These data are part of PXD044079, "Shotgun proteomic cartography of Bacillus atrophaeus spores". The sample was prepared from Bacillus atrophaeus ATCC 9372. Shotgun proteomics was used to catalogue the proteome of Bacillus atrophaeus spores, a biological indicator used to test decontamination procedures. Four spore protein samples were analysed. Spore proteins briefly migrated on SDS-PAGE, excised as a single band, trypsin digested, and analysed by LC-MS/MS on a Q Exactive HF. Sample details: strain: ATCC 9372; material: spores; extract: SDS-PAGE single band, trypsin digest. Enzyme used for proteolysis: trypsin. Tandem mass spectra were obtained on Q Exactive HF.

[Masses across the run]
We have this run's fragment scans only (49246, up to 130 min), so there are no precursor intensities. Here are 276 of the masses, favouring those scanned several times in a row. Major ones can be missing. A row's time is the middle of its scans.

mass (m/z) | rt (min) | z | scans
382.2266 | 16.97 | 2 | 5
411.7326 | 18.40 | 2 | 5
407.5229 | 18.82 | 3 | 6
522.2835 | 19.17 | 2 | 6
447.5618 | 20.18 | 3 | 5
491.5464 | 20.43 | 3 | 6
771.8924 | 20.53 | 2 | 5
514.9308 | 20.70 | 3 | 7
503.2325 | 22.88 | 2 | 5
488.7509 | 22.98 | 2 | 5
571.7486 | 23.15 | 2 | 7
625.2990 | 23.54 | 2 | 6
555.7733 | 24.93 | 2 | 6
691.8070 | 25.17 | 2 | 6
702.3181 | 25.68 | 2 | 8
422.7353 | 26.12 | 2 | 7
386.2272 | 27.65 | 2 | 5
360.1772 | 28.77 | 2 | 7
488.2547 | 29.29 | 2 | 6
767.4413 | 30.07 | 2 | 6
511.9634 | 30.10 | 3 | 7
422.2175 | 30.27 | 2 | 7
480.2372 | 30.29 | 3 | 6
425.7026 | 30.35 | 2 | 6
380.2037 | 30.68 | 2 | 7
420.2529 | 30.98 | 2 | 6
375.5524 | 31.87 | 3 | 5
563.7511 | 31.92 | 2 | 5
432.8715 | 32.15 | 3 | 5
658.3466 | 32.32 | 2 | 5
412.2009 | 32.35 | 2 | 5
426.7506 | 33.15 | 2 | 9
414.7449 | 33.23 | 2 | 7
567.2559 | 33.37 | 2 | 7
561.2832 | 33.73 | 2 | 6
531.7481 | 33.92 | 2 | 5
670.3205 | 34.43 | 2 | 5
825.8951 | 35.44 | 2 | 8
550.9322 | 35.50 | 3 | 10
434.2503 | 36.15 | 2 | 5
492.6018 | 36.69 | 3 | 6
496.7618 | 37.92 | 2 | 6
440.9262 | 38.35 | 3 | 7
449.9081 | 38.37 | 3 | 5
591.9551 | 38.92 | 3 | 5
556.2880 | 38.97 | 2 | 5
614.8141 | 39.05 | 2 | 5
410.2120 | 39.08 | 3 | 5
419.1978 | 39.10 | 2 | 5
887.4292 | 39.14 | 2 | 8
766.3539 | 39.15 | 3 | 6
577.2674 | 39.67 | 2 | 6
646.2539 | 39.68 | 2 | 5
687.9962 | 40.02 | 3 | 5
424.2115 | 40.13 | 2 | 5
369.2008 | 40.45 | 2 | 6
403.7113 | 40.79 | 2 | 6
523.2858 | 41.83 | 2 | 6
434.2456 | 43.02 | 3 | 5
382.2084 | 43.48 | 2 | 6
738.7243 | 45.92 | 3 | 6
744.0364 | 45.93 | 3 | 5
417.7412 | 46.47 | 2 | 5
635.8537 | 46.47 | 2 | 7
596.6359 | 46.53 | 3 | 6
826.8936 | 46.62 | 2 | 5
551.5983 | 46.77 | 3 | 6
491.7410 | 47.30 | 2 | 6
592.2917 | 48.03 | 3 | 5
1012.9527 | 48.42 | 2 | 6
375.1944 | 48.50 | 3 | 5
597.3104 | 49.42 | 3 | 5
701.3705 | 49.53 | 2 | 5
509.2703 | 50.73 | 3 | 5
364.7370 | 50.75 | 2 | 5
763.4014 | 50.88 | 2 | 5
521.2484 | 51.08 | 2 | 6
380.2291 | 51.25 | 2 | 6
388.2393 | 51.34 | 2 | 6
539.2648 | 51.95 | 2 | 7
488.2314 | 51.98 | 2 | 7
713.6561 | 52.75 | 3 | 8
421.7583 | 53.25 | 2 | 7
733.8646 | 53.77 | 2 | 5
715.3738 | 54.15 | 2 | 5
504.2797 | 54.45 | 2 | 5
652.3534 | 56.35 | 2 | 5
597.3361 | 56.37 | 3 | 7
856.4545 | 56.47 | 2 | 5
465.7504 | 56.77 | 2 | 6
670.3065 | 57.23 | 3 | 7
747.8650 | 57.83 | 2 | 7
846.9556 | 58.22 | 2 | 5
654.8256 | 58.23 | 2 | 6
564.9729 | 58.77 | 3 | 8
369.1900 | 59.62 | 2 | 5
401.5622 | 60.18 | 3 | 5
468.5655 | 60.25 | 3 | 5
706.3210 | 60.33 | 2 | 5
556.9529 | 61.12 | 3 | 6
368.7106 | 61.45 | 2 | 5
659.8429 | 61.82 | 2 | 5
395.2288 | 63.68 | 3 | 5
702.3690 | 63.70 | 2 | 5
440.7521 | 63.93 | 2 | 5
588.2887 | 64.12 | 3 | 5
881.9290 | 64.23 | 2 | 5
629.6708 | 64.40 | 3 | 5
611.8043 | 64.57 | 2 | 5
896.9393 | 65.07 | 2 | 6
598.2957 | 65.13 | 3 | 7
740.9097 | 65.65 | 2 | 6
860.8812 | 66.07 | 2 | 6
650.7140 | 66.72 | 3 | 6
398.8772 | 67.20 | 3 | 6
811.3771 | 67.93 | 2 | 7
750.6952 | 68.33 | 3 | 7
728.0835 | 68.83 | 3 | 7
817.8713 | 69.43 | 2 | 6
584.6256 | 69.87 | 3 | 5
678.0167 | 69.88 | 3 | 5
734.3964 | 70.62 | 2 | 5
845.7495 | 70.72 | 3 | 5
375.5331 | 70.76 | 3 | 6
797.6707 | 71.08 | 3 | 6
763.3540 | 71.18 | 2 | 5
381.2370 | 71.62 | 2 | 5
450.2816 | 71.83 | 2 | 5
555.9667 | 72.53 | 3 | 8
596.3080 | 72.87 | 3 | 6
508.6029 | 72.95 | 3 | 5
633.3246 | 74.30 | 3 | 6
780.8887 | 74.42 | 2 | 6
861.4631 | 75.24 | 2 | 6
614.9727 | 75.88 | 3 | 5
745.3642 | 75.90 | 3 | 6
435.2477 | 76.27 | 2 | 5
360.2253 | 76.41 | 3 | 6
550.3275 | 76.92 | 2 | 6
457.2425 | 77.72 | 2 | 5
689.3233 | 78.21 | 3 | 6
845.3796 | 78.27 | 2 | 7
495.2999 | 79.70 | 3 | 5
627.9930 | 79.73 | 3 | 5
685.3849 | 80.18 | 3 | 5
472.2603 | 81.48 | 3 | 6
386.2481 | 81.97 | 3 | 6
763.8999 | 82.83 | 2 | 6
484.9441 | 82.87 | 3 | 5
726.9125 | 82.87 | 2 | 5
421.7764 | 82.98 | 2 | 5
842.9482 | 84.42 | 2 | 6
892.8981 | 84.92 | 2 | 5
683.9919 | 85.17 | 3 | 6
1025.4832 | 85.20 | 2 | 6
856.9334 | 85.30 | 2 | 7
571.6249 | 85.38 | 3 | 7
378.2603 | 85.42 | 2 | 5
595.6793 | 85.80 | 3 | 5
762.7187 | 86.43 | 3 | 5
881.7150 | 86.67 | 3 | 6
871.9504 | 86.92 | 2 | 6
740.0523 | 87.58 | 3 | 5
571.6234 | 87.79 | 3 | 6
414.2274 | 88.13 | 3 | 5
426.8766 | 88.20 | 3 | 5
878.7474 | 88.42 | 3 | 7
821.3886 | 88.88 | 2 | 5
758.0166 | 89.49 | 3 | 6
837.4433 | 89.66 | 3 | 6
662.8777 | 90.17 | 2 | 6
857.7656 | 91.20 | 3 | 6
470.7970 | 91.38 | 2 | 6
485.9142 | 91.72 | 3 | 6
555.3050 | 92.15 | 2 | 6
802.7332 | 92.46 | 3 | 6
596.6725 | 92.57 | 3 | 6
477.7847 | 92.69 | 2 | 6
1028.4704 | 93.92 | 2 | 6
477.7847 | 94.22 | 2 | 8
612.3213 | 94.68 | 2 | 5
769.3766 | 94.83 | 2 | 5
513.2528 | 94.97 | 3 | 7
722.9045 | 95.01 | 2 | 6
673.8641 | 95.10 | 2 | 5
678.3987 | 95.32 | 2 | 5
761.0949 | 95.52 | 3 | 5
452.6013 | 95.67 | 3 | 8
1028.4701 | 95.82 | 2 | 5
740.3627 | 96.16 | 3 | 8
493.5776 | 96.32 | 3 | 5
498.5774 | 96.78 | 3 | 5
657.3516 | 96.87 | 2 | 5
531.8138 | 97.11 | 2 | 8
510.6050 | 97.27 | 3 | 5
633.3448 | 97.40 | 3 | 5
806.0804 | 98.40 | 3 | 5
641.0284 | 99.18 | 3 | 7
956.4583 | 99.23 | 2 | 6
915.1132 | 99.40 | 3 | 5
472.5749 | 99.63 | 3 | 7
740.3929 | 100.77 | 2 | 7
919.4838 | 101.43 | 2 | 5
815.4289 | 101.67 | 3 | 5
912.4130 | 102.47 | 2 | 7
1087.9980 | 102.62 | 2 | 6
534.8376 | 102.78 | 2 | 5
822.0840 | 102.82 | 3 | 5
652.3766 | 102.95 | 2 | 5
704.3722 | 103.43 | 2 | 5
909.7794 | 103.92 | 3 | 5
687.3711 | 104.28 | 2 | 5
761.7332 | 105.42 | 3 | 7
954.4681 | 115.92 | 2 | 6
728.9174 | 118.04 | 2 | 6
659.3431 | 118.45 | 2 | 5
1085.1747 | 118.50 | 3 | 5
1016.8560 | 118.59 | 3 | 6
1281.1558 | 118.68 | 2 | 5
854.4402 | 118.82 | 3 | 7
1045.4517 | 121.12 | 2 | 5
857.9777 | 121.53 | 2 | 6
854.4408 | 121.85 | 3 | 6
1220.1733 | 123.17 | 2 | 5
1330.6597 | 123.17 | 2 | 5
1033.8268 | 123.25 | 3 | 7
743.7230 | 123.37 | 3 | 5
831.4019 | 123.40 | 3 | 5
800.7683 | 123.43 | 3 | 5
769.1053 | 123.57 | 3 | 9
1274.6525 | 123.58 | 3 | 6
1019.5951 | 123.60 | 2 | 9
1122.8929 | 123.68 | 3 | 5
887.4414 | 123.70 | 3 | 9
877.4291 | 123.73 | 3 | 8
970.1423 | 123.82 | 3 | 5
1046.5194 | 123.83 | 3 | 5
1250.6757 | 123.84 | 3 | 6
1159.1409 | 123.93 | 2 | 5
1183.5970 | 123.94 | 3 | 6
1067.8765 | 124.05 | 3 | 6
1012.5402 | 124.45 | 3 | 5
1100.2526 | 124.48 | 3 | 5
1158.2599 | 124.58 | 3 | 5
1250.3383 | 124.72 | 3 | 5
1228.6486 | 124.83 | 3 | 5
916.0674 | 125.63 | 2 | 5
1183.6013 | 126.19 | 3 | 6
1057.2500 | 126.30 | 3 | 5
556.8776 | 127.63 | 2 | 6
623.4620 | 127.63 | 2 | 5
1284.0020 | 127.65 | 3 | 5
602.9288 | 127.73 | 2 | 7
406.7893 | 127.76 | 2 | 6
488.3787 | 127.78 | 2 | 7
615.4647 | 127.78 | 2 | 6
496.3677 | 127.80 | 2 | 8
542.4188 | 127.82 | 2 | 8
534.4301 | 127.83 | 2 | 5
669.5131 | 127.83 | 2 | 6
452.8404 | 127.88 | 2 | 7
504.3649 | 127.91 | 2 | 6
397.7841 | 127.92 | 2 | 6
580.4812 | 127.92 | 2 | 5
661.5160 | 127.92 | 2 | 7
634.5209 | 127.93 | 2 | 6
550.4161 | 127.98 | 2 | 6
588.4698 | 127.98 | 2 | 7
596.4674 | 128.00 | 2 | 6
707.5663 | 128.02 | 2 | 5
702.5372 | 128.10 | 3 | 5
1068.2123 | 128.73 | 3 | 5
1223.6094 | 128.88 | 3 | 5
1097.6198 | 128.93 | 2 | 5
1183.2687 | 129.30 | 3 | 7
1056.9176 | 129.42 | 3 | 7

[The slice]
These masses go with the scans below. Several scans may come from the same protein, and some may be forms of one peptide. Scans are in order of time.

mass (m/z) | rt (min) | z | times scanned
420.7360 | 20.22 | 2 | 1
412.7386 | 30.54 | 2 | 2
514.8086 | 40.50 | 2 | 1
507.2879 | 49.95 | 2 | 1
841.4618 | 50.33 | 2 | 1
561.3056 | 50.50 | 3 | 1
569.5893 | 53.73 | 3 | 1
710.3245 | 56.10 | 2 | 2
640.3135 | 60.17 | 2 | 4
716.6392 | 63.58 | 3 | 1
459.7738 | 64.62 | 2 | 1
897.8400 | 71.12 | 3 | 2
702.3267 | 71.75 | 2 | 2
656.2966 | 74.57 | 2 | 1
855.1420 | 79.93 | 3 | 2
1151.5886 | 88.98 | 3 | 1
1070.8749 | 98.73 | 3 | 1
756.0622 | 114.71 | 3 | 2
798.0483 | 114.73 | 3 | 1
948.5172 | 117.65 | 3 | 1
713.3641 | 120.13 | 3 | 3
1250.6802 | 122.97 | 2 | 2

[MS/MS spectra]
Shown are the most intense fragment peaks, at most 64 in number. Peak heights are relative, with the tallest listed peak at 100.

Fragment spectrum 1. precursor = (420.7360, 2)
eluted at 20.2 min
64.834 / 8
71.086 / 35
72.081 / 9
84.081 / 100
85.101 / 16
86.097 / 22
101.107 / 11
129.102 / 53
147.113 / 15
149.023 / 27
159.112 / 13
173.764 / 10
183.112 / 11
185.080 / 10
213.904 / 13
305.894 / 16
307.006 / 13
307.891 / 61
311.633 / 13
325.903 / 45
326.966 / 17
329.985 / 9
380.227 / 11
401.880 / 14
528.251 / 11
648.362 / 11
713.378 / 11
Top candidate: KALFM[Oxidation]SK
Probability correct: 90%
Peak labels: 84.081 -> immonium K-NH3 | 129.102 -> y1-H2O+ | 86.097 -> immonium L/I | 147.113 -> y1+ | 183.112 -> b2-NH3+ | 528.251 -> y4+ | 101.107 -> a1+

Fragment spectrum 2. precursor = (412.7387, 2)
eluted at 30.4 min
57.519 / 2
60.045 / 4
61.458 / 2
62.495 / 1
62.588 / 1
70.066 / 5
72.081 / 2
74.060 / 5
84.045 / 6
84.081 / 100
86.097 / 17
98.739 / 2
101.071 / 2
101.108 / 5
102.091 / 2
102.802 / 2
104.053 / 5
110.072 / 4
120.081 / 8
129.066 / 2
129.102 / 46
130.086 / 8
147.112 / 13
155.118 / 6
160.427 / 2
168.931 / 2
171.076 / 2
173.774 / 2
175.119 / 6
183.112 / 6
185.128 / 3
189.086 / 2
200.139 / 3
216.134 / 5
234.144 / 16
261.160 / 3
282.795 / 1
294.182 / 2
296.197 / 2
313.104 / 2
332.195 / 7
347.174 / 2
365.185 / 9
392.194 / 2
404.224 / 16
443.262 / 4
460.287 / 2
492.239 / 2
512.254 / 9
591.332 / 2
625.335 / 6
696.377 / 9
Top candidate: KALFMSK
Probability correct: 99%
Peak labels: 84.081 -> immonium K-NH3 | 129.102 -> y1-H2O+ | 86.097 -> immonium L/I | 234.144 -> y2+ | 404.224 -> p-NH3++ | 147.112 -> y1+ | 365.185 -> y3+ | 696.377 -> y6+ | 512.254 -> y4+ | 120.081 -> immonium F | 130.086 -> y1-NH3+ | 332.195 -> internal-ALF | 625.335 -> y5+ | 183.112 -> b2-NH3+ | 104.053 -> immonium M | 101.108 -> a1+ | 216.134 -> y2-H2O+ | 443.262 -> b4-NH3+ | 60.045 -> immonium S | 200.139 -> b2+ | 460.287 -> b4+ | 296.197 -> b3-NH3+ | 591.332 -> b5+ | 347.174 -> y3-H2O+

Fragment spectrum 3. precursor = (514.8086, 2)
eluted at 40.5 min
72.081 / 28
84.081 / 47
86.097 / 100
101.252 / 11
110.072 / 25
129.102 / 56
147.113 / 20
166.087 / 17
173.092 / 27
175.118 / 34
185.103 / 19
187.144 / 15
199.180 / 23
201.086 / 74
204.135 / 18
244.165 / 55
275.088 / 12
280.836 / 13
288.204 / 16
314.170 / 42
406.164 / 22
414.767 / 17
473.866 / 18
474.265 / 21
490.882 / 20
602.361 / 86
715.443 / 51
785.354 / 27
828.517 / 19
Top candidate: AELIEAVRK
Probability correct: 99%
Peak labels: 86.097 -> immonium L/I | 602.361 -> y5+ | 201.086 -> b2+ | 129.102 -> y1-H2O+ | 715.443 -> y6+ | 84.081 -> immonium K-NH3 | 314.170 -> b3+ | 72.081 -> immonium V | 173.092 -> a2+ | 147.113 -> y1+ | 414.767 -> y7++

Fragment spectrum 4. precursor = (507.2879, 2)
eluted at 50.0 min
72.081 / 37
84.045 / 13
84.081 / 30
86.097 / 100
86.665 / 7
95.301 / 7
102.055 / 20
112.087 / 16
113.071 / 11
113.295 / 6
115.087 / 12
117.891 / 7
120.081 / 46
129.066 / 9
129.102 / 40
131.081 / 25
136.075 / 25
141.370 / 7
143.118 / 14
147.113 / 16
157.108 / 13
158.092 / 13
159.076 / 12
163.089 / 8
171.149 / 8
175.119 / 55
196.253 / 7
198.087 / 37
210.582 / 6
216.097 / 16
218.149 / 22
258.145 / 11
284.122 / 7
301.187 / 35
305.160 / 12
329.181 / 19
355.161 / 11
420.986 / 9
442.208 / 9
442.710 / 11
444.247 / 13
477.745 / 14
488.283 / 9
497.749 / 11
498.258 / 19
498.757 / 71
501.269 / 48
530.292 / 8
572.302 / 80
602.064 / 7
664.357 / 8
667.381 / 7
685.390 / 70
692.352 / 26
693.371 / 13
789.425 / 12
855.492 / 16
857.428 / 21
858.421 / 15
Top candidate: ASGLLAGPEAK
Probability correct: 90%
Peak labels: 86.097 -> immonium L/I | 572.302 -> y6+ | 685.390 -> y7+ | 501.269 -> y5+ | 129.102 -> y1-H2O+ | 198.087 -> b3-H2O+ | 301.187 -> a4+ | 84.081 -> immonium K-NH3 | 131.081 -> a2+ | 218.149 -> y2+ | 102.055 -> immonium E | 329.181 -> b4+ | 147.113 -> y1+ | 855.492 -> y9+ | 216.097 -> b3+ | 444.247 -> y4+ | 84.045 -> immonium E-H2O | 159.076 -> b2+ | 355.161 -> internal-AGPE | 258.145 -> internal-SGL | 284.122 -> internal-GPE | 667.381 -> b8+

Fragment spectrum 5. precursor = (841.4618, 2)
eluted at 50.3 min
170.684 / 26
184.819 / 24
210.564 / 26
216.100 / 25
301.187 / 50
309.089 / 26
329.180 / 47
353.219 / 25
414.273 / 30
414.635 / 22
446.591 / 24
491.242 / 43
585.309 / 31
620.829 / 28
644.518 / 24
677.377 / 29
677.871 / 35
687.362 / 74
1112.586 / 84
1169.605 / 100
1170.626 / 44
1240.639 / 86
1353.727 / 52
Relative to scan 4, this peptide measures about 668.35 Da heavier. The peaks in common include that scan's b3+ and b4+. Shifted by that mass: that scan's y4+ to 1112.586 (y10+ here), y5+ to 1169.605 (y11+ here), y6+ to 1240.639 (y12+ here), y7+ to 1353.727 (y13+ here).
Top candidate: ASGLLAGPEAKPVTENK
Probability correct: 90%
Peak labels: 1169.605 -> y11+ | 1240.639 -> y12+ | 1112.586 -> y10+ | 687.362 -> y6+ | 1353.727 -> y13+ | 301.187 -> a4+ | 329.180 -> b4+ | 491.242 -> y4+ | 585.309 -> y11++ | 677.377 -> y13++ | 620.829 -> y12++ | 216.100 -> b3+

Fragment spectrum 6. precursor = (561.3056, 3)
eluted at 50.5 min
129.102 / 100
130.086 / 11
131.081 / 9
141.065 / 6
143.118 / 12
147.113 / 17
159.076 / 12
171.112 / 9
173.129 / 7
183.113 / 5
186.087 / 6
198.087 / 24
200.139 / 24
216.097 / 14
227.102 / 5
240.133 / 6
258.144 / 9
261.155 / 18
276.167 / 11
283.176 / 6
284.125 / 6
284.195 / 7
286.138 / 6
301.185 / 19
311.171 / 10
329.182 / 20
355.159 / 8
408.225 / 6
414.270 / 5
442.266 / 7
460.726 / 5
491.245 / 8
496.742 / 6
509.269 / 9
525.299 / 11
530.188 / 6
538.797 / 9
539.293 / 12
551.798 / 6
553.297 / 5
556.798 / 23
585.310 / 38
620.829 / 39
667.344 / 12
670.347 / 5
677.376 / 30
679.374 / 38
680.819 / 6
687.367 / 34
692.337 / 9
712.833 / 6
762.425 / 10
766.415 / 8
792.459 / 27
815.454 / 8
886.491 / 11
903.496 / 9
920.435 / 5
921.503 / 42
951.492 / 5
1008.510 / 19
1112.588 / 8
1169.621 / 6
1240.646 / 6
The same neutral mass as scan 5, at another charge and at about the same time. Recurring here: scan 5's y4+, y6+, y10+, y11+, y11++, y12+, y12++ and y13++.
Top candidate: ASGLLAGPEAKPVTENK
Probability correct: 90%
Peak labels: 129.102 -> y1-H2O+ | 620.829 -> y12++ | 585.310 -> y11++ | 687.367 -> y6+ | 677.376 -> y13++ | 198.087 -> b3-H2O+ | 200.139 -> internal-AK | 556.798 -> y10++ | 329.182 -> b4+ | 301.185 -> a4+ | 261.155 -> y2+ | 147.113 -> y1+ | 216.097 -> b3+ | 159.076 -> b2+ | 143.118 -> internal-GL-CO | 130.086 -> y1-NH3+ | 886.491 -> y8+ | 311.171 -> b4-H2O+ | 762.425 -> y15++ | 171.112 -> internal-GL | 258.144 -> internal-SGL | 131.081 -> y2++ | 1112.588 -> y10+ | 355.159 -> internal-AGPE | 491.245 -> y4+ | 815.454 -> y7+ | 442.266 -> b5+ | 284.195 -> internal-GLL | 284.125 -> internal-GPE | 1169.621 -> y11+ | 240.133 -> internal-SGL-H2O | 141.065 -> b2-H2O+ | 1240.646 -> y12+ | 227.102 -> internal-PE | 414.270 -> a5+ | 670.347 -> y6-NH3+

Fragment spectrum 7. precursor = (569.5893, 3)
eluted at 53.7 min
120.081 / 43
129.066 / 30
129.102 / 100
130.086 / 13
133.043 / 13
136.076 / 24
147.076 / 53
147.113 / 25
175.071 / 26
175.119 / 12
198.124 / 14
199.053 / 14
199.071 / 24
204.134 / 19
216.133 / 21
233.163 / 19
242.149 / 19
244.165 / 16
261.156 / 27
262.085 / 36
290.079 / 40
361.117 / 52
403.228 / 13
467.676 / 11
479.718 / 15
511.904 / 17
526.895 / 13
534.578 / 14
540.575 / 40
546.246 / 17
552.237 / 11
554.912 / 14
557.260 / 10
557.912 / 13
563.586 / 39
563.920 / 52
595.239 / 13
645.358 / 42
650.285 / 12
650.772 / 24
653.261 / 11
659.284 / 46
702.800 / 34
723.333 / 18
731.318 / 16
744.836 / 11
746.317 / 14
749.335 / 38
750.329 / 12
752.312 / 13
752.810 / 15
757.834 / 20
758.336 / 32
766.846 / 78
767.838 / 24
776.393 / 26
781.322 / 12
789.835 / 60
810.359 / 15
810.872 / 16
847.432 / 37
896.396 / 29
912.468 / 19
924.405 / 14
Top candidate: SSSKTEEFLQEAQGK + a calcium ion in place of two protons (+37.947 Da) (site open)
Probability correct: 90%
Peak labels: 129.102 -> y1-H2O+ | 766.846 -> y13++ | 147.076 -> a2+ | 563.920 -> p-NH3+++ | 659.284 -> y11++ | 120.081 -> immonium F | 540.575 -> y14+++ | 563.586 -> p-H2O+++ | 749.335 -> b7+ | 758.336 -> y13-NH3++ | 896.396 -> b8+ | 175.071 -> b2+ | 147.113 -> y1+ | 650.772 -> y11-NH3++ | 757.834 -> y13-H2O++ | 204.134 -> y2+ | 723.333 -> y12++ | 731.318 -> b7-H2O+ | 479.718 -> y8++ | 752.810 -> b13++ 13C | 810.359 -> y14++ | 752.312 -> b13++ | 130.086 -> y1-NH3+ | 403.228 -> y4+ | 650.285 -> y11-H2O++

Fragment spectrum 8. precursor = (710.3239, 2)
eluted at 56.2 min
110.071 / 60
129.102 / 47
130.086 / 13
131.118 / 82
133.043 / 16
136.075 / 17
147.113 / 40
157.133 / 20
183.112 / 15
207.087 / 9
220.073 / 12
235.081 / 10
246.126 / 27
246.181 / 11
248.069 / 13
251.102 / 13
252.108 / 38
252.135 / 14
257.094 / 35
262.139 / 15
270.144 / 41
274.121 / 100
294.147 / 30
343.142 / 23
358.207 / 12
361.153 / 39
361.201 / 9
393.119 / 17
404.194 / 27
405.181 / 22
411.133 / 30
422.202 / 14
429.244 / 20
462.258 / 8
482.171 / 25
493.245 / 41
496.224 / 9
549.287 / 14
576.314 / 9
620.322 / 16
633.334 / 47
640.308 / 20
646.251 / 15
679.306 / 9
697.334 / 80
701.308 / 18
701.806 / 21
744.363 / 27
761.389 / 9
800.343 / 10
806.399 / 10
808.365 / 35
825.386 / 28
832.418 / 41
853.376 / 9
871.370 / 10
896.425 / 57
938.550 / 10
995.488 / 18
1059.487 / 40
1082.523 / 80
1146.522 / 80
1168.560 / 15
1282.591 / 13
Top candidate: IC[Carbamidomethyl]SYAQGFAQM[Oxidation]K
Probability correct: 99%
Peak labels: 274.121 -> b2+ | 697.334 -> y6+ | 1082.523 -> y10-CH4SO+ | 1146.522 -> y10+ | 896.425 -> y8+ | 633.334 -> y6-CH4SO+ | 129.102 -> y1-H2O+ | 493.245 -> y4+ | 147.113 -> y1+ | 1059.487 -> y9+ | 361.153 -> b3+ | 808.365 -> y7-NH3+ | 294.147 -> y2+ | 411.133 -> internal-C[Carbamidomethyl]SY | 825.386 -> y7+ | 404.194 -> y3-H2O+ | 246.126 -> a2+ | 482.171 -> internal-C[Carbamidomethyl]SYA | 343.142 -> b3-H2O+ | 405.181 -> y3-NH3+ | 701.806 -> p-NH3++ | 640.308 -> y5+ | 429.244 -> y4-CH4SO+ | 701.308 -> p-H2O++ | 995.488 -> y9-CH4SO+ | 393.119 -> internal-C[Carbamidomethyl]SY-H2O | 136.075 -> immonium Y | 133.043 -> immonium C(cam) | 422.202 -> y3+ | 248.069 -> internal-C[Carbamidomethyl]S | 130.086 -> y1-NH3+ | 251.102 -> internal-SY | 358.207 -> y3-CH4SO+ | 220.073 -> internal-C[Carbamidomethyl]S-CO | 761.389 -> y7-CH4SO+ | 576.314 -> y5-CH4SO+

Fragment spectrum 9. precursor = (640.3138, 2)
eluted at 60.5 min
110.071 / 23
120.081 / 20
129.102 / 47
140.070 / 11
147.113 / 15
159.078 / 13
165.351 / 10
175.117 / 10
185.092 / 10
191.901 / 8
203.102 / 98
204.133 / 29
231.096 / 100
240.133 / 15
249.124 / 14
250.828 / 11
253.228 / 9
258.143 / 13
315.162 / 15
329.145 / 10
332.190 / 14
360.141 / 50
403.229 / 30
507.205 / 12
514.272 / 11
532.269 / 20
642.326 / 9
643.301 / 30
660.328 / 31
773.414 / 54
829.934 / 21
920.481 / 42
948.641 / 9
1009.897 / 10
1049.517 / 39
Relative to scan 7, this peptide measures about 427.13 Da lighter. The peaks in common include scan 7's y1+, y2+ and y4+.
Top candidate: TEEFLQEAQGK
Probability correct: 99%
Peak labels: 231.096 -> b2+ | 203.102 -> a2+ | 773.414 -> y7+ | 360.141 -> b3+ | 129.102 -> y1-H2O+ | 920.481 -> y8+ | 1049.517 -> y9+ | 660.328 -> y6+ | 403.229 -> y4+ | 643.301 -> y6-NH3+ | 204.133 -> y2+ | 532.269 -> y5+ | 120.081 -> immonium F | 147.113 -> y1+ | 315.162 -> y3-NH3+ | 332.190 -> y3+ | 507.205 -> b4+ | 329.145 -> internal-QEA | 642.326 -> y6-H2O+

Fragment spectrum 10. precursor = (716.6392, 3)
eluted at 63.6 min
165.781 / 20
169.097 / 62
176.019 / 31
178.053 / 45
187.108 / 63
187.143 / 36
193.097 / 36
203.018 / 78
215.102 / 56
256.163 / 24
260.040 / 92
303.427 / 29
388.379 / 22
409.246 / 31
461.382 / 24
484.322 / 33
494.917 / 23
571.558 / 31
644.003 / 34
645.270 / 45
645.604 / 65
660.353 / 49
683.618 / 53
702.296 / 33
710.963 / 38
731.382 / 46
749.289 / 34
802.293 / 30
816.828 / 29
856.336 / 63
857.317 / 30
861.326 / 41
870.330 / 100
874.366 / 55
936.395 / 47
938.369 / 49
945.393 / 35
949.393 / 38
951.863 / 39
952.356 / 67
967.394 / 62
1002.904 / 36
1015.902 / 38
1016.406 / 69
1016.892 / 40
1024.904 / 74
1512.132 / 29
Top candidate: VDGEAC[Carbamidomethyl]TTYIGPDGAGHYVK + a calcium ion in place of two protons (+37.947 Da) (site open)
Probability correct: 40%
Alternatives: another sequence or form (60%)
Peak labels: 870.330 -> b17++ | 1024.904 -> y19++ | 1016.406 -> y19-NH3++ | 645.604 -> y18+++ 13C | 187.108 -> a2+ | 967.394 -> y18++ | 215.102 -> b2+ | 874.366 -> y16++ | 731.382 -> y7+ | 645.270 -> y18+++ | 861.326 -> b17-H2O++ | 951.863 -> b18++ | 1015.902 -> y19-H2O++ | 710.963 -> p-NH3+++ | 409.246 -> y3+

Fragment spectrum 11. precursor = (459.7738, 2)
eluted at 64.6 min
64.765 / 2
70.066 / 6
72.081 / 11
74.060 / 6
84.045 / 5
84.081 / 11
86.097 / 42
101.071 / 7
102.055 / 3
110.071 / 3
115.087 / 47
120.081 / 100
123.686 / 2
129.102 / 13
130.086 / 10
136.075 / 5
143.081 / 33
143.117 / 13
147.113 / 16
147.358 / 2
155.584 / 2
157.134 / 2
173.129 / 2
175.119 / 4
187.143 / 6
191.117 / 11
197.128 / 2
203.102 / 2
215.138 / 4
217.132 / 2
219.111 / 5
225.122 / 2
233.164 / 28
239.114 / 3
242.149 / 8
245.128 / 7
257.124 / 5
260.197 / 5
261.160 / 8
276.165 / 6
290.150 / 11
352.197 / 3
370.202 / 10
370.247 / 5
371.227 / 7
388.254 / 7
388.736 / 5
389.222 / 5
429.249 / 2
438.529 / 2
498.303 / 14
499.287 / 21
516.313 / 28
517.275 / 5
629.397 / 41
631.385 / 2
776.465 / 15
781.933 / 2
Top candidate: AAFLQQIK
Probability correct: 99%
Peak labels: 120.081 -> immonium F | 115.087 -> a2+ | 86.097 -> immonium L/I | 629.397 -> y5+ | 143.081 -> b2+ | 516.313 -> y4+ | 233.164 -> internal-FL-CO | 499.287 -> y4-NH3+ | 147.113 -> y1+ | 776.465 -> y6+ | 498.303 -> y4-H2O+ | 129.102 -> y1-H2O+ | 191.117 -> internal-AF-CO | 290.150 -> b3+ | 84.081 -> immonium K-NH3 | 130.086 -> y1-NH3+ | 242.149 -> internal-LQ | 261.160 -> internal-FL | 388.254 -> y3+ | 101.071 -> immonium Q | 371.227 -> y3-NH3+ | 260.197 -> y2+ | 517.275 -> internal-FLQQ | 370.247 -> y3-H2O+ | 257.124 -> internal-QQ | 388.736 -> y6++ | 84.045 -> immonium Q-NH3 | 219.111 -> internal-AF

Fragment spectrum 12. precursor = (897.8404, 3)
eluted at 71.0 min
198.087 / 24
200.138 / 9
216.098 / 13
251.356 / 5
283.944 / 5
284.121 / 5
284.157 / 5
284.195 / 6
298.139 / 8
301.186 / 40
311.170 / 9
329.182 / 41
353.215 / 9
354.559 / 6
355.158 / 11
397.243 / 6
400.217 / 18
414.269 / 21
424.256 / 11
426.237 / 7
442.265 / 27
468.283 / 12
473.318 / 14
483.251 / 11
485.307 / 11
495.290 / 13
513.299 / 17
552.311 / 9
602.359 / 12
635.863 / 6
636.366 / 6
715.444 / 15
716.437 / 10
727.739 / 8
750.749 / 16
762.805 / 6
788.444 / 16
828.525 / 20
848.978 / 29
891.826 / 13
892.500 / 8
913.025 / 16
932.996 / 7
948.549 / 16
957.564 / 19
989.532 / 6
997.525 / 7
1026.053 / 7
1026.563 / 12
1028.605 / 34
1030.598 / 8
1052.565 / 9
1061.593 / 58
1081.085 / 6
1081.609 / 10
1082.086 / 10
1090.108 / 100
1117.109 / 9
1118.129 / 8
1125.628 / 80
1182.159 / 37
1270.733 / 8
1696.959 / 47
Against scan 5, the neutral mass is about 1009.59 Da heavier. The peaks in common include that scan's b3+ and b4+. Shifted by that mass, divided by the ion's charge: scan 5's y6+ to 1696.959 (y15+ here), y11++ to 1090.108 (y20++ here), y12++ to 1125.628 (y21++ here), y13++ to 1182.159 (y22++ here).
Top candidate: ASGLLAGPEAKPVTENKAELIEAVRK
Probability correct: 99%
Peak labels: 1090.108 -> y20++ | 1125.628 -> y21++ | 1061.593 -> y19++ | 1696.959 -> y15+ | 329.182 -> b4+ | 301.186 -> a4+ | 1182.159 -> y22++ | 1028.605 -> y9+ | 848.978 -> y15++ | 442.265 -> b5+ | 198.087 -> b3-H2O+ | 414.269 -> a5+ | 828.525 -> y7+ | 957.564 -> y8+ | 513.299 -> b6+ | 913.025 -> y16++ | 948.549 -> y17++ | 715.444 -> y6+ | 473.318 -> y4+ | 216.098 -> b3+ | 891.826 -> p-H2O+++ | 495.290 -> b6-H2O+ | 602.359 -> y5+ | 355.158 -> internal-AGPE | 424.256 -> b5-H2O+ | 485.307 -> a6+ | 311.170 -> b4-H2O+ | 552.311 -> b7-H2O+ | 200.138 -> internal-AK | 1117.109 -> y21-NH3++ | 298.139 -> internal-PEA | 1270.733 -> y11+ | 1081.085 -> y20-H2O++ | 284.195 -> internal-GLL | 284.121 -> internal-GPE

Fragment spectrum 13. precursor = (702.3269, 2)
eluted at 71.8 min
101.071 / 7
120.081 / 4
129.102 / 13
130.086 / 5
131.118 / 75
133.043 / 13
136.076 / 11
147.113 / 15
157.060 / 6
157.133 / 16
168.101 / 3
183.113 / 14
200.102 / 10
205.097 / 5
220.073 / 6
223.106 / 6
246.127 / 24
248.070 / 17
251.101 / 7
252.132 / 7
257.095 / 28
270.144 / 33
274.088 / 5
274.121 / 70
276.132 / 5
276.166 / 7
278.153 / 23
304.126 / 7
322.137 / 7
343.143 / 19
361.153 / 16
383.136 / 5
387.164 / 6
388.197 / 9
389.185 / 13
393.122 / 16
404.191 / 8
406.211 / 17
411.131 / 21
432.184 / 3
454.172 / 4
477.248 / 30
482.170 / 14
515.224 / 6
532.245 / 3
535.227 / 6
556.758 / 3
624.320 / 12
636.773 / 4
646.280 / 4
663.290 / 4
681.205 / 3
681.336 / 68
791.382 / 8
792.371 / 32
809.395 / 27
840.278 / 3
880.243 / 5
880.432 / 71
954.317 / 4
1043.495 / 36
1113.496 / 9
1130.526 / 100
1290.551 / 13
Compared with scan 8, the neutral mass is about 15.99 Da lighter. The peaks in common include that scan's b2+, b3+ and y1+. Shifted by that mass: scan 8's y2+ to 278.153, y3+ to 406.211, y4+ to 477.248, y5+ to 624.320, y6+ to 681.336.
Top candidate: IC[Carbamidomethyl]SYAQGFAQMK
Probability correct: 99%
Peak labels: 1130.526 -> y10+ | 880.432 -> y8+ | 274.121 -> b2+ | 681.336 -> y6+ | 1043.495 -> y9+ | 792.371 -> y7-NH3+ | 477.248 -> y4+ | 809.395 -> y7+ | 246.127 -> a2+ | 278.153 -> y2+ | 411.131 -> internal-C[Carbamidomethyl]SY | 343.143 -> b3-H2O+ | 248.070 -> internal-C[Carbamidomethyl]S | 406.211 -> y3+ | 393.122 -> internal-C[Carbamidomethyl]SY-H2O | 361.153 -> b3+ | 147.113 -> y1+ | 482.170 -> internal-C[Carbamidomethyl]SYA | 133.043 -> immonium C(cam) | 389.185 -> y3-NH3+ | 1290.551 -> y11+ | 129.102 -> y1-H2O+ | 624.320 -> y5+ | 136.076 -> immonium Y | 200.102 -> internal-AQ | 1113.496 -> y10-NH3+ | 388.197 -> y3-H2O+ | 404.191 -> internal-AQGF | 101.071 -> immonium Q | 304.126 -> internal-SYA-H2O | 251.101 -> internal-SY | 322.137 -> internal-SYA | 220.073 -> internal-C[Carbamidomethyl]S-CO | 223.106 -> internal-SY-CO | 205.097 -> internal-GF | 130.086 -> y1-NH3+ | 276.132 -> internal-GFA | 120.081 -> immonium F | 636.773 -> y11-H2O++ | 556.758 -> y10-H2O++

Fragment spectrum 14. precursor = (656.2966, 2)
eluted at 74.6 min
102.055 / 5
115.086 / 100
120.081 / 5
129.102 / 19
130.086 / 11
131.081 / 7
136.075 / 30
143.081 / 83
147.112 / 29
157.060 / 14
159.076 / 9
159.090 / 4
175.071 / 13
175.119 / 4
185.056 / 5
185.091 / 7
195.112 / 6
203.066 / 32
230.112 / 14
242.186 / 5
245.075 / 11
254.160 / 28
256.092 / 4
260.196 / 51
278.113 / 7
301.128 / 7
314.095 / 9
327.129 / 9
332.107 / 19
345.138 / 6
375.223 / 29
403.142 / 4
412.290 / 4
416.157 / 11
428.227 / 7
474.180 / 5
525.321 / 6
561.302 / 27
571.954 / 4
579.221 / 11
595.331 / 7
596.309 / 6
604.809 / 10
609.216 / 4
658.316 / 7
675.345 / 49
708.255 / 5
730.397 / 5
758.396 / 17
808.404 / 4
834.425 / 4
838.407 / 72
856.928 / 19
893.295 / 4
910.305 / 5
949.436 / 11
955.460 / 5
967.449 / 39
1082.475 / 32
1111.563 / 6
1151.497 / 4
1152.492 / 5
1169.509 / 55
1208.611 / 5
Top candidate: AASDEYNWDLK
Probability correct: 99%
Peak labels: 115.086 -> a2+ | 143.081 -> b2+ | 838.407 -> y6+ | 1169.509 -> y9+ | 260.196 -> y2+ | 675.345 -> y5+ | 967.449 -> y7+ | 1082.475 -> y8+ | 203.066 -> internal-SD | 136.075 -> immonium Y | 147.112 -> y1+ | 375.223 -> y3+ | 561.302 -> y4+ | 129.102 -> y1-H2O+ | 332.107 -> internal-SDE | 230.112 -> b3+ | 175.071 -> internal-SD-CO | 130.086 -> y1-NH3+ | 416.157 -> internal-NWD | 245.075 -> internal-DE | 579.221 -> internal-YNWD | 949.436 -> y7-H2O+ | 314.095 -> internal-SDE-H2O | 159.076 -> internal-AS | 327.129 -> b4-H2O+ | 301.128 -> internal-NW | 131.081 -> internal-AS-CO | 278.113 -> internal-YN | 658.316 -> y5-NH3+ | 345.138 -> b4+ | 474.180 -> b5+ | 185.056 -> internal-SD-H2O | 1152.492 -> y9-H2O+ 13C | 242.186 -> y2-H2O+ | 102.055 -> immonium E | 159.090 -> immonium W | 403.142 -> internal-ASDE | 1151.497 -> y9-H2O+

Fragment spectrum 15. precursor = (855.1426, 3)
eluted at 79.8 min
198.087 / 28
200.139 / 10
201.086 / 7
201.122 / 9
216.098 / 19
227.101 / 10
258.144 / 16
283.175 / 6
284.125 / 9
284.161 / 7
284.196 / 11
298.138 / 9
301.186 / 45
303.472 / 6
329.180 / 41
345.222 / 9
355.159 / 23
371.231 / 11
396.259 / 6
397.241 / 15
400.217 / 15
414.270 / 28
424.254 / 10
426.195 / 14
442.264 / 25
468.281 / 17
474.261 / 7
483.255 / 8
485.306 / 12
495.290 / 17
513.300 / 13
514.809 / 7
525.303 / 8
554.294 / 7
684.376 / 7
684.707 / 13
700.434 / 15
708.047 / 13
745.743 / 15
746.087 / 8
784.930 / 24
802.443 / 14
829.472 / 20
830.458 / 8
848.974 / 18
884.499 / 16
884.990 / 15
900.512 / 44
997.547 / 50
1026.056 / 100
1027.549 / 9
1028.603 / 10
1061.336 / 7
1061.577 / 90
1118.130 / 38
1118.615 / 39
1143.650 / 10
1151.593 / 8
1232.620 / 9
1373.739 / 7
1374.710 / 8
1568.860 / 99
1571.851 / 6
Relative to scan 12, the neutral mass is about 128.09 Da lighter. The peaks in common include that scan's b3+, b4+, b5+ and b6+. Moved by the same mass: scan 12's y4+ to 345.222 (y3+ here), y5+ to 474.261 (y4+ here), y7+ to 700.434 (y6+ here), y8+ to 829.472 (y7+ here), y9+ to 900.512 (y8+ here).
Top candidate: ASGLLAGPEAKPVTENKAELIEAVR
Probability correct: 99%
Peak labels: 1026.056 -> y19++ | 1568.860 -> y14+ | 1061.577 -> y20++ | 997.547 -> y18++ | 301.186 -> a4+ | 900.512 -> y8+ | 329.180 -> b4+ | 1118.130 -> y21++ | 198.087 -> b3-H2O+ | 414.270 -> a5+ | 442.264 -> b5+ | 784.930 -> y14++ | 355.159 -> internal-AGPE | 829.472 -> y7+ | 216.098 -> b3+ | 848.974 -> y15++ | 495.290 -> b6-H2O+ | 258.144 -> internal-SGL | 884.499 -> y16++ | 700.434 -> y6+ | 802.443 -> y23+++ | 513.300 -> b6+ | 485.306 -> a6+ | 284.196 -> internal-GLL | 424.254 -> b5-H2O+ | 200.139 -> internal-AK | 1028.603 -> y9+ | 227.101 -> internal-PE | 298.138 -> internal-PEA | 345.222 -> y3+ | 284.125 -> internal-GPE | 201.122 -> internal-VT | 201.086 -> internal-EA | 474.261 -> y4+ | 514.809 -> y9++ | 396.259 -> internal-AKPV

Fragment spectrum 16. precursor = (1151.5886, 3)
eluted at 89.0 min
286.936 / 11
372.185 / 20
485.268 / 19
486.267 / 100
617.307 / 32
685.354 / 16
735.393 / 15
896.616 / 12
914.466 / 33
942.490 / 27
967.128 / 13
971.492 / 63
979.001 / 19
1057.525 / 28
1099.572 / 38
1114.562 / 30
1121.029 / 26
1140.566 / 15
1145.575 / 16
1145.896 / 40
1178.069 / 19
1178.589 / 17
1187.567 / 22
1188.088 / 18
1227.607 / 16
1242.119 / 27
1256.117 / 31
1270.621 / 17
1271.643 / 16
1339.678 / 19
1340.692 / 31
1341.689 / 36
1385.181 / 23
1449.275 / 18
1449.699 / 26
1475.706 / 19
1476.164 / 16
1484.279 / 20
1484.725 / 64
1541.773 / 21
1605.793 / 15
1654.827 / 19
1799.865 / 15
Top candidate: NKELAESGIHFIGTGVSGGEEGALKGPSIMPGGQK
Probability correct: 90%
Peak labels: 486.267 -> y5+ | 1484.725 -> y31++ | 971.492 -> y10+ | 1145.896 -> p-NH3+++ | 1099.572 -> y11+ | 914.466 -> y9+ | 617.307 -> y6+ | 1256.117 -> y26++ | 1057.525 -> y23++ | 942.490 -> b9+ | 1121.029 -> b23++ | 372.185 -> b3+ | 485.268 -> b4+ | 1475.706 -> b30-NH3++ | 1339.678 -> b12+ | 1178.589 -> y25-H2O++ | 685.354 -> b6+ | 1145.575 -> p-H2O+++ | 1605.793 -> y33++ | 735.393 -> y15++ | 1799.865 -> y19+

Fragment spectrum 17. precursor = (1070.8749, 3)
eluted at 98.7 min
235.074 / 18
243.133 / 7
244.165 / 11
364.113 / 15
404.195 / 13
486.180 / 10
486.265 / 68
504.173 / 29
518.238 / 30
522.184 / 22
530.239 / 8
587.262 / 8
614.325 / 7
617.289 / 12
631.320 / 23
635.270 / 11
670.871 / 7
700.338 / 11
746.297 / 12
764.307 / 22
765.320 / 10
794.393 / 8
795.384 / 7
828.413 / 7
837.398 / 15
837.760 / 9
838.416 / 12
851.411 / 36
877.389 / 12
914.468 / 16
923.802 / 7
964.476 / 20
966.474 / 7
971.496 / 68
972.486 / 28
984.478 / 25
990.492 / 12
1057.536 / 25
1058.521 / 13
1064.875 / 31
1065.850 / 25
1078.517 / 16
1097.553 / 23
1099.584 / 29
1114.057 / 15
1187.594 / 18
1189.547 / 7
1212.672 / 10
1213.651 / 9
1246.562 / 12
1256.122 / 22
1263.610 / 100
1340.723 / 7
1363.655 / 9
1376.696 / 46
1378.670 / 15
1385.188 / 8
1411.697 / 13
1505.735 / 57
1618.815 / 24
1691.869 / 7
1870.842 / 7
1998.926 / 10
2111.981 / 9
Against scan 16, this peptide measures about 242.14 Da lighter. Shared peaks include scan 16's y5+, y9+, y10+, y11+, y23++ and y26++. Moved by the same mass: that scan's b4+ to 243.133 (b2+ here), b9+ to 700.338 (b7+ here), b12+ to 1097.553 (b10+ here).
Top candidate: ELAESGIHFIGTGVSGGEEGALKGPSIMPGGQK
Probability correct: 90%
Peak labels: 971.496 -> y10+ | 486.265 -> y5+ | 1064.875 -> p-H2O+++ | 1099.584 -> y11+ | 984.478 -> b9+ | 1057.536 -> y23++ | 1097.553 -> b10+ | 1256.122 -> y26++ | 1187.594 -> y25++ | 914.468 -> y9+ | 1114.057 -> y24++ | 837.398 -> b8+ | 1411.697 -> b14+ | 700.338 -> b7+ | 1998.926 -> b21+ | 1212.672 -> y12+ | 2111.981 -> b22+ | 587.262 -> b6+ | 530.239 -> b5+ | 828.413 -> y17++ | 1340.723 -> y14+ | 670.871 -> y14++ | 966.474 -> b9-H2O+ | 243.133 -> b2+ | 1870.842 -> b19+
Another precursor seems to contribute: SM[Oxidation]ESAIEIGQNLGYINC[Carbamidomethyl]PK, charge 2, m/z 1070.51; its peaks: 235.074 -> b2+ | 244.165 -> y2+ | 364.113 -> b3+ | 404.195 -> y3+ | 518.238 -> y4+ | 522.184 -> b5+ | 631.320 -> y5+ | 764.307 -> b7+ | 877.389 -> b8+ | 1263.610 -> y11+ | 1505.735 -> y13+ | 1618.815 -> y14+

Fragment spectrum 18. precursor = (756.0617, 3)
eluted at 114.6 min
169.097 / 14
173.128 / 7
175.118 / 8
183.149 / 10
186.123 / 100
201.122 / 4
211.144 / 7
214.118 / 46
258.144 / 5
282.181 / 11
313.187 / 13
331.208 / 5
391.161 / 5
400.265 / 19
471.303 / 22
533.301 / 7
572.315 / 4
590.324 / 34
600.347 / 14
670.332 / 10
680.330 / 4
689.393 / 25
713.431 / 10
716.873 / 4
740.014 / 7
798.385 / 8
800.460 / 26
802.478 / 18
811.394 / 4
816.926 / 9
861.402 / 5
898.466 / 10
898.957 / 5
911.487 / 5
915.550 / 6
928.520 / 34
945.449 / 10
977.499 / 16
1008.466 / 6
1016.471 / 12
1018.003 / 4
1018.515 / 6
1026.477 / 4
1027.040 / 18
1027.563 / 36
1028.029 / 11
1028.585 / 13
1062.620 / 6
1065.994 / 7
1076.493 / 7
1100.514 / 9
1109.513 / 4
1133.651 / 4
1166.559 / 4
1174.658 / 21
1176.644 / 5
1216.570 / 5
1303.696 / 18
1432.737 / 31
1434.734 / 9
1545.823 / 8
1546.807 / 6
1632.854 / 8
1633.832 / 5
Top candidate: NVVGTYSIEEFVQSLEAPRK
Probability correct: 99%
Peak labels: 186.123 -> a2+ | 214.118 -> b2+ | 928.520 -> y8+ | 1432.737 -> y12+ | 800.460 -> y7+ | 471.303 -> y4+ | 1174.658 -> y10+ | 400.265 -> y3+ | 1027.040 -> y18++ | 1303.696 -> y11+ | 977.499 -> y17++ | 169.097 -> internal-AP | 600.347 -> y5+ | 313.187 -> b3+ | 713.431 -> y6+ | 898.466 -> y15++ | 816.926 -> y14++ | 1545.823 -> y13+ | 1632.854 -> y14+ | 173.128 -> internal-SI-CO | 1018.515 -> y18-NH3++ | 911.487 -> y8-NH3+ | 258.144 -> internal-VGT | 716.873 -> y12++ | 201.122 -> internal-SI

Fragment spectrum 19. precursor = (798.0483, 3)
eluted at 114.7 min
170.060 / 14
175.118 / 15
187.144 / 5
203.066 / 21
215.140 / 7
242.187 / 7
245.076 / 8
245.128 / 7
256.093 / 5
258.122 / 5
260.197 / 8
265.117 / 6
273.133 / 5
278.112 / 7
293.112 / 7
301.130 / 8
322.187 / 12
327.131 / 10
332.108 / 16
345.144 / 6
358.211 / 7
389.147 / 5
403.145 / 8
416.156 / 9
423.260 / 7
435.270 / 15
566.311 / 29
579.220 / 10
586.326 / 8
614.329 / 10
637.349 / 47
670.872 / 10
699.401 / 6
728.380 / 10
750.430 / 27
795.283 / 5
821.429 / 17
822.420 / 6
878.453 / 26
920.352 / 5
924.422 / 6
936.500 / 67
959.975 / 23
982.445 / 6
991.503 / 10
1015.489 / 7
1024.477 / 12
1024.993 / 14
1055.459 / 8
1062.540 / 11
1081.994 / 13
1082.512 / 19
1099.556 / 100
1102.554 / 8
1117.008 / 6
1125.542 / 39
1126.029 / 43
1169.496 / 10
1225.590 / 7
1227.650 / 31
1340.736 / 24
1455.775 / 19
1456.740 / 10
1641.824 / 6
Against scan 14, this peptide measures about 1080.54 Da heavier. Recurring here: scan 14's b4+. Shifted by that mass: that scan's y1+ to 1227.650 (y10+ here), y2+ to 1340.736 (y11+ here), y3+ to 1455.775 (y12+ here), y4+ to 1641.824 (y13+ here).
Top candidate: AASDEYNWDLKYGEIAMIFR
Probability correct: 99%
Peak labels: 1099.556 -> y9+ | 936.500 -> y8+ | 637.349 -> y5+ | 1125.542 -> y18++ | 1227.650 -> y10+ | 566.311 -> y4+ | 750.430 -> y6+ | 878.453 -> y14++ | 1340.736 -> y11+ | 959.975 -> y15++ | 203.066 -> internal-SD | 1455.775 -> y12+ | 821.429 -> y13++ | 332.108 -> internal-SDE | 435.270 -> y3+ | 175.118 -> y1+ | 322.187 -> y2+ | 728.380 -> y12++ | 579.220 -> internal-YNWD | 670.872 -> y11++ | 327.131 -> b4-H2O+ | 614.329 -> y10++ | 416.156 -> internal-NWD | 403.145 -> internal-ASDE | 245.076 -> internal-DE | 301.130 -> internal-NW | 278.112 -> internal-YN | 1015.489 -> y16-H2O++ | 293.112 -> internal-EY | 242.187 -> internal-LK | 1117.008 -> y18-NH3++ | 345.144 -> b4+ | 1641.824 -> y13+ | 265.117 -> internal-EY-CO | 273.133 -> internal-NW-CO | 920.352 -> b8-NH3+

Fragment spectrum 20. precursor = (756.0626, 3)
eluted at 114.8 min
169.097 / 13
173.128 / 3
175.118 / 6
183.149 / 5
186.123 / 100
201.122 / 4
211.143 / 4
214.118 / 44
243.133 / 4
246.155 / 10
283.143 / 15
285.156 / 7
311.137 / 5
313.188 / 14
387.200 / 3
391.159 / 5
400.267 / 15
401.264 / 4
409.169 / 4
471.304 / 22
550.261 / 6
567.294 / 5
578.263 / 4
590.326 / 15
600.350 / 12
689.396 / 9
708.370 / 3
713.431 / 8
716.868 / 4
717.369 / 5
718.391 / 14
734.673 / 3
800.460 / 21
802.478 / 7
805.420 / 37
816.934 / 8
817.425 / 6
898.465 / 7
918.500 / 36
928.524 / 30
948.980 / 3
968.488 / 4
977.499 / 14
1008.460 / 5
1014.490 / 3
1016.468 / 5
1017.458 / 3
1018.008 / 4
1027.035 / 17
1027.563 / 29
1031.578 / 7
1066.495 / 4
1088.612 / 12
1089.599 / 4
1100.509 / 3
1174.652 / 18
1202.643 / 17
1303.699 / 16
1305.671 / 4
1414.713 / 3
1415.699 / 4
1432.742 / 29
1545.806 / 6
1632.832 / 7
Same precursor as scan 18 and at about the same time. Recurring here: scan 18's y10+, y11+, y12+, y12++, y14++, y15++, y17++ and y18++.
Top candidate: NVVGTYSIEEFVQSLEAPRK
Probability correct: 99%
Peak labels: 186.123 -> a2+ | 214.118 -> b2+ | 928.524 -> y8+ | 1432.742 -> y12+ | 471.304 -> y4+ | 800.460 -> y7+ | 1174.652 -> y10+ | 1027.035 -> y18++ | 1303.699 -> y11+ | 400.267 -> y3+ | 313.188 -> b3+ | 977.499 -> y17++ | 169.097 -> internal-AP | 600.350 -> y5+ | 713.431 -> y6+ | 816.934 -> y14++ | 898.465 -> y15++ | 717.369 -> y12++ 13C | 716.868 -> y12++ | 201.122 -> internal-SI | 409.169 -> internal-GTYS | 1415.699 -> y12-NH3+ | 243.133 -> internal-IE | 968.488 -> y17-H2O++ | 948.980 -> y16++ | 173.128 -> internal-SI-CO | 708.370 -> y12-NH3++

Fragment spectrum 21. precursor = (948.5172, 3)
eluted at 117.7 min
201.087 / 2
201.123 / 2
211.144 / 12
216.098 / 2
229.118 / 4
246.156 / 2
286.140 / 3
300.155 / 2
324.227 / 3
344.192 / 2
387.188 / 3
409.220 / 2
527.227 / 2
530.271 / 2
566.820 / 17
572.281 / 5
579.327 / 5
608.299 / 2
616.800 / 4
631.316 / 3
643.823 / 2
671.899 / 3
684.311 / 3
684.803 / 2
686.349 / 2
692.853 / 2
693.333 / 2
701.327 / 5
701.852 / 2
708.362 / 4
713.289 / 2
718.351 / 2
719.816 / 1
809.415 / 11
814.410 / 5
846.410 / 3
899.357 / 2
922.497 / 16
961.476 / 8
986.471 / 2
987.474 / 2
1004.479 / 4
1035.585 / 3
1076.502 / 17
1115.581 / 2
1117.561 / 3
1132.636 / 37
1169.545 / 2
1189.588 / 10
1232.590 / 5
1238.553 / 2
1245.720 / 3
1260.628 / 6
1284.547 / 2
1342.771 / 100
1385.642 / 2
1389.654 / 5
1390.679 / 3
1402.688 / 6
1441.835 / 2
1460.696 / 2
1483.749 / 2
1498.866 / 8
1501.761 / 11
Top candidate: GTGKWTSQSALDLGVPLPIITESVFAR
Probability correct: 99%
Peak labels: 1342.771 -> y12+ | 1132.636 -> y10+ | 566.820 -> y10++ | 922.497 -> y8+ | 211.144 -> internal-PL | 1501.761 -> b15+ | 809.415 -> y7+ | 1498.866 -> y14+ | 1402.688 -> b14+ | 1232.590 -> b12+ | 701.327 -> b7-NH3+ | 579.327 -> y5+ | 616.800 -> b12++ | 229.118 -> internal-LD | 708.362 -> y6+ | 1004.479 -> b10+ | 631.316 -> b6+ | 846.410 -> b8+ | 324.227 -> internal-LPI | 1035.585 -> y9+ | 1117.561 -> b11+ | 286.140 -> internal-DLG | 1245.720 -> y11+ | 387.188 -> internal-SALD | 693.333 -> b14-NH3++ | 201.123 -> internal-LD-CO | 216.098 -> b3+ | 701.852 -> b14++ | 1441.835 -> y13+ | 530.271 -> b5+ | 246.156 -> y2+ | 1483.749 -> b15-H2O+ | 300.155 -> internal-ALD | 718.351 -> b7+ | 987.474 -> b10-H2O+ 13C | 344.192 -> b4+ | 986.471 -> b10-H2O+
Another precursor seems to contribute: EAGKPWNEADADTAEAIDFLEYYAR, charge 3, m/z 949.10; its peaks: 201.087 -> b2+ | 409.220 -> y3+ | 572.281 -> y4+ | 814.410 -> y6+ | 961.476 -> y7+ | 1076.502 -> y8+ | 1189.588 -> y9+ | 1260.628 -> y10+ | 1284.547 -> b12+ | 1460.696 -> y12+

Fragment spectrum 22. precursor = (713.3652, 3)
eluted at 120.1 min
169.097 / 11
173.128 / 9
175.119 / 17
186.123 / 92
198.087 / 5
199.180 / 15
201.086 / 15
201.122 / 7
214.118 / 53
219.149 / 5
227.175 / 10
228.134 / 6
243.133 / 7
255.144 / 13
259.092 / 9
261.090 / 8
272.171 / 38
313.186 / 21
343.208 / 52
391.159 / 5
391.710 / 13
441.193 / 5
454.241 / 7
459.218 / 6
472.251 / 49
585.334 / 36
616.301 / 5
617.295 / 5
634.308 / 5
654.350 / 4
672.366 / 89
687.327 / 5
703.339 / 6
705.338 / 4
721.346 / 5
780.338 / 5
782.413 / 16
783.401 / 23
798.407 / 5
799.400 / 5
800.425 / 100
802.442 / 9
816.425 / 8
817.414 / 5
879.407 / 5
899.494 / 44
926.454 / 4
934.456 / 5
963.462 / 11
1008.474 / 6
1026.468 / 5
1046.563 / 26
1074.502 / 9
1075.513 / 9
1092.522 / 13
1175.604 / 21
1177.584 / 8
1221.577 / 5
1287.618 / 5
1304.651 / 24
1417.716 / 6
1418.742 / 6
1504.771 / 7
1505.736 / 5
Relative to scan 18, this peptide measures about 128.09 Da lighter. The peaks in common include scan 18's b2+ and b3+. Moved by the same mass: scan 18's y3+ to 272.171 (y2+ here), y4+ to 343.208 (y3+ here), y5+ to 472.251 (y4+ here), y6+ to 585.334 (y5+ here), y7+ to 672.366 (y6+ here).
Top candidate: NVVGTYSIEEFVQSLEAPR
Probability correct: 99%
Peak labels: 800.425 -> y7+ | 186.123 -> a2+ | 672.366 -> y6+ | 214.118 -> b2+ | 343.208 -> y3+ | 472.251 -> y4+ | 899.494 -> y8+ | 272.171 -> y2+ | 585.334 -> y5+ | 1046.563 -> y9+ | 1304.651 -> y11+ | 783.401 -> y7-NH3+ | 313.186 -> b3+ | 1175.604 -> y10+ | 175.119 -> y1+ | 782.413 -> y7-H2O+ | 201.086 -> internal-EA | 255.144 -> y2-NH3+ | 1092.522 -> b10+ | 391.710 -> y7-H2O++ | 169.097 -> internal-AP | 173.128 -> internal-SI-CO | 1075.513 -> b10-H2O+ 13C | 1074.502 -> b10-H2O+ | 259.092 -> internal-EE | 816.425 -> b8-H2O+ | 1504.771 -> y13+ | 243.133 -> internal-IE | 201.122 -> internal-SI | 454.241 -> y4-H2O+ | 703.339 -> b7-H2O+ | 1417.716 -> y12+ | 228.134 -> internal-VQ | 1221.577 -> b11-H2O+ | 616.301 -> b6-H2O+ | 721.346 -> b7+ | 1287.618 -> y11-NH3+ | 817.414 -> b8-NH3+ | 617.295 -> b6-NH3+ | 654.350 -> y6-H2O+

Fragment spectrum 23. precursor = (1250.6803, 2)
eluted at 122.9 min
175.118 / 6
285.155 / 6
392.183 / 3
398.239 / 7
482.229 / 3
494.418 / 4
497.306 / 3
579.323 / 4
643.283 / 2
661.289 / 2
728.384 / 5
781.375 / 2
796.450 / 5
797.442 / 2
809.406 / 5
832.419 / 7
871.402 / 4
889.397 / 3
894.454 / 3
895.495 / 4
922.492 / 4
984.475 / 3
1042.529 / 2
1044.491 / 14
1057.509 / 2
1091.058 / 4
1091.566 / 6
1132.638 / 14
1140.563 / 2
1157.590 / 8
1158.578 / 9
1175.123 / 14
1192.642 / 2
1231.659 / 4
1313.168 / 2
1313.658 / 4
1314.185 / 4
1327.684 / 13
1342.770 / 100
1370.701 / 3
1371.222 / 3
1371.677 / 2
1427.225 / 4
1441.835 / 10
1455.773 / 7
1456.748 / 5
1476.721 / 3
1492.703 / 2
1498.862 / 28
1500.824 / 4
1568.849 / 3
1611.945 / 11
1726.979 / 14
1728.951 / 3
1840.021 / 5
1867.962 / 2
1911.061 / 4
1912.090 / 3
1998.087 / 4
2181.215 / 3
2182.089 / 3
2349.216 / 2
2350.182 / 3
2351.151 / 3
Compared with scan 21, this peptide measures about 343.18 Da lighter. Recurring here: that scan's y5+, y7+, y8+, y10+, y12+, y13+ and y14+. Moved by the same mass: that scan's b10+ to 661.289 (b6+ here), b12+ to 889.397 (b8+ here), b15+ to 1158.578 (b11+ here).
Top candidate: WTSQSALDLGVPLPIITESVFAR
Probability correct: 99%
Peak labels: 1342.770 -> y12+ | 1498.862 -> y14+ | 1726.979 -> y16+ | 1132.638 -> y10+ | 1611.945 -> y15+ | 1441.835 -> y13+ | 1158.578 -> b11+ | 175.118 -> y1+ | 809.406 -> y7+ | 579.323 -> y5+ | 922.492 -> y8+ | 871.402 -> b8-H2O+ | 1911.061 -> y18+ | 889.397 -> b8+ | 984.475 -> b9-H2O+ | 643.283 -> b6-H2O+ | 661.289 -> b6+ | 1140.563 -> b11-H2O+

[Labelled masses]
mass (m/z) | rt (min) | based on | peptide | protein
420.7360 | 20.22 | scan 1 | KALFM[Oxidation]SK | 6-phosphogluconate dehydrogenase, decarboxylating (A0ABN3ZBJ5)
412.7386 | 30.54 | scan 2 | KALFMSK | 6-phosphogluconate dehydrogenase, decarboxylating (A0ABN3ZBJ5)
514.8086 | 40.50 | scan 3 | AELIEAVRK | 6-phosphogluconate dehydrogenase, decarboxylating (A0ABN3ZBJ5)
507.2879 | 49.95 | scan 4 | ASGLLAGPEAK | 6-phosphogluconate dehydrogenase, decarboxylating (A0ABN3ZBJ5)
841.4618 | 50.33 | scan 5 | ASGLLAGPEAKPVTENK | 6-phosphogluconate dehydrogenase, decarboxylating (A0ABN3ZBJ5)
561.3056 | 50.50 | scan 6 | ASGLLAGPEAKPVTENK | 6-phosphogluconate dehydrogenase, decarboxylating (A0ABN3ZBJ5)
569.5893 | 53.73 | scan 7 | SSSKTEEFLQEAQGK + a calcium ion in place of two protons (+37.947 Da) (site open) | 6-phosphogluconate dehydrogenase, decarboxylating (A0ABN3ZBJ5)
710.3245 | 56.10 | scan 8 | IC[Carbamidomethyl]SYAQGFAQM[Oxidation]K | 6-phosphogluconate dehydrogenase, decarboxylating (A0ABN3ZBJ5)
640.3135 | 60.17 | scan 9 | TEEFLQEAQGK | 6-phosphogluconate dehydrogenase, decarboxylating (A0ABN3ZBJ5)
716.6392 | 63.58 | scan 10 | VDGEAC[Carbamidomethyl]TTYIGPDGAGHYVK, carrying a calcium ion in place of two protons (+37.947 Da) at an undetermined site (only a guess) | 6-phosphogluconate dehydrogenase, decarboxylating (A0ABN3ZBJ5), if the peptide is right
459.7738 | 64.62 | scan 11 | AAFLQQIK | 6-phosphogluconate dehydrogenase, decarboxylating (A0ABN3ZBJ5)
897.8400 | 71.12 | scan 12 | ASGLLAGPEAKPVTENKAELIEAVRK | 6-phosphogluconate dehydrogenase, decarboxylating (A0ABN3ZBJ5)
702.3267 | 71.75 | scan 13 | IC[Carbamidomethyl]SYAQGFAQMK | 6-phosphogluconate dehydrogenase, decarboxylating (A0ABN3ZBJ5)
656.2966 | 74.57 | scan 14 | AASDEYNWDLK | 6-phosphogluconate dehydrogenase, decarboxylating (A0ABN3ZBJ5)
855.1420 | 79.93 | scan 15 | ASGLLAGPEAKPVTENKAELIEAVR | 6-phosphogluconate dehydrogenase, decarboxylating (A0ABN3ZBJ5)
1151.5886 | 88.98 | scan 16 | NKELAESGIHFIGTGVSGGEEGALKGPSIMPGGQK | 6-phosphogluconate dehydrogenase, decarboxylating (A0ABN3ZBJ5)
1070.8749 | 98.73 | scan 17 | ELAESGIHFIGTGVSGGEEGALKGPSIMPGGQK | 6-phosphogluconate dehydrogenase, decarboxylating (A0ABN3ZBJ5)
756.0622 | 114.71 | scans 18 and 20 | NVVGTYSIEEFVQSLEAPRK | 6-phosphogluconate dehydrogenase, decarboxylating (A0ABN3ZBJ5)
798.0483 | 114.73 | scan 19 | AASDEYNWDLKYGEIAMIFR | 6-phosphogluconate dehydrogenase, decarboxylating (A0ABN3ZBJ5)
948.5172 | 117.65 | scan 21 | GTGKWTSQSALDLGVPLPIITESVFAR | 6-phosphogluconate dehydrogenase, decarboxylating (A0ABN3ZBJ5)
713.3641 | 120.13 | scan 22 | NVVGTYSIEEFVQSLEAPR | 6-phosphogluconate dehydrogenase, decarboxylating (A0ABN3ZBJ5)
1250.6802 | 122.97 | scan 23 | WTSQSALDLGVPLPIITESVFAR | 6-phosphogluconate dehydrogenase, decarboxylating (A0ABN3ZBJ5)

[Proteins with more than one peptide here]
- Scans 1, 2, 3, 4, 5, 6, 7, 8, 9, 11, 12, 13, 14, 15, 16, 17, 18, 19, 20, 21, 22 and 23: 18 peptides of 6-phosphogluconate dehydrogenase, decarboxylating (BATR1942_10240, A0ABN3ZBJ5). These scans cover residues 35-69, 112-146, 261-287, 299-362 and 369-376 of its 469 residues. Scan 10 may belong here too.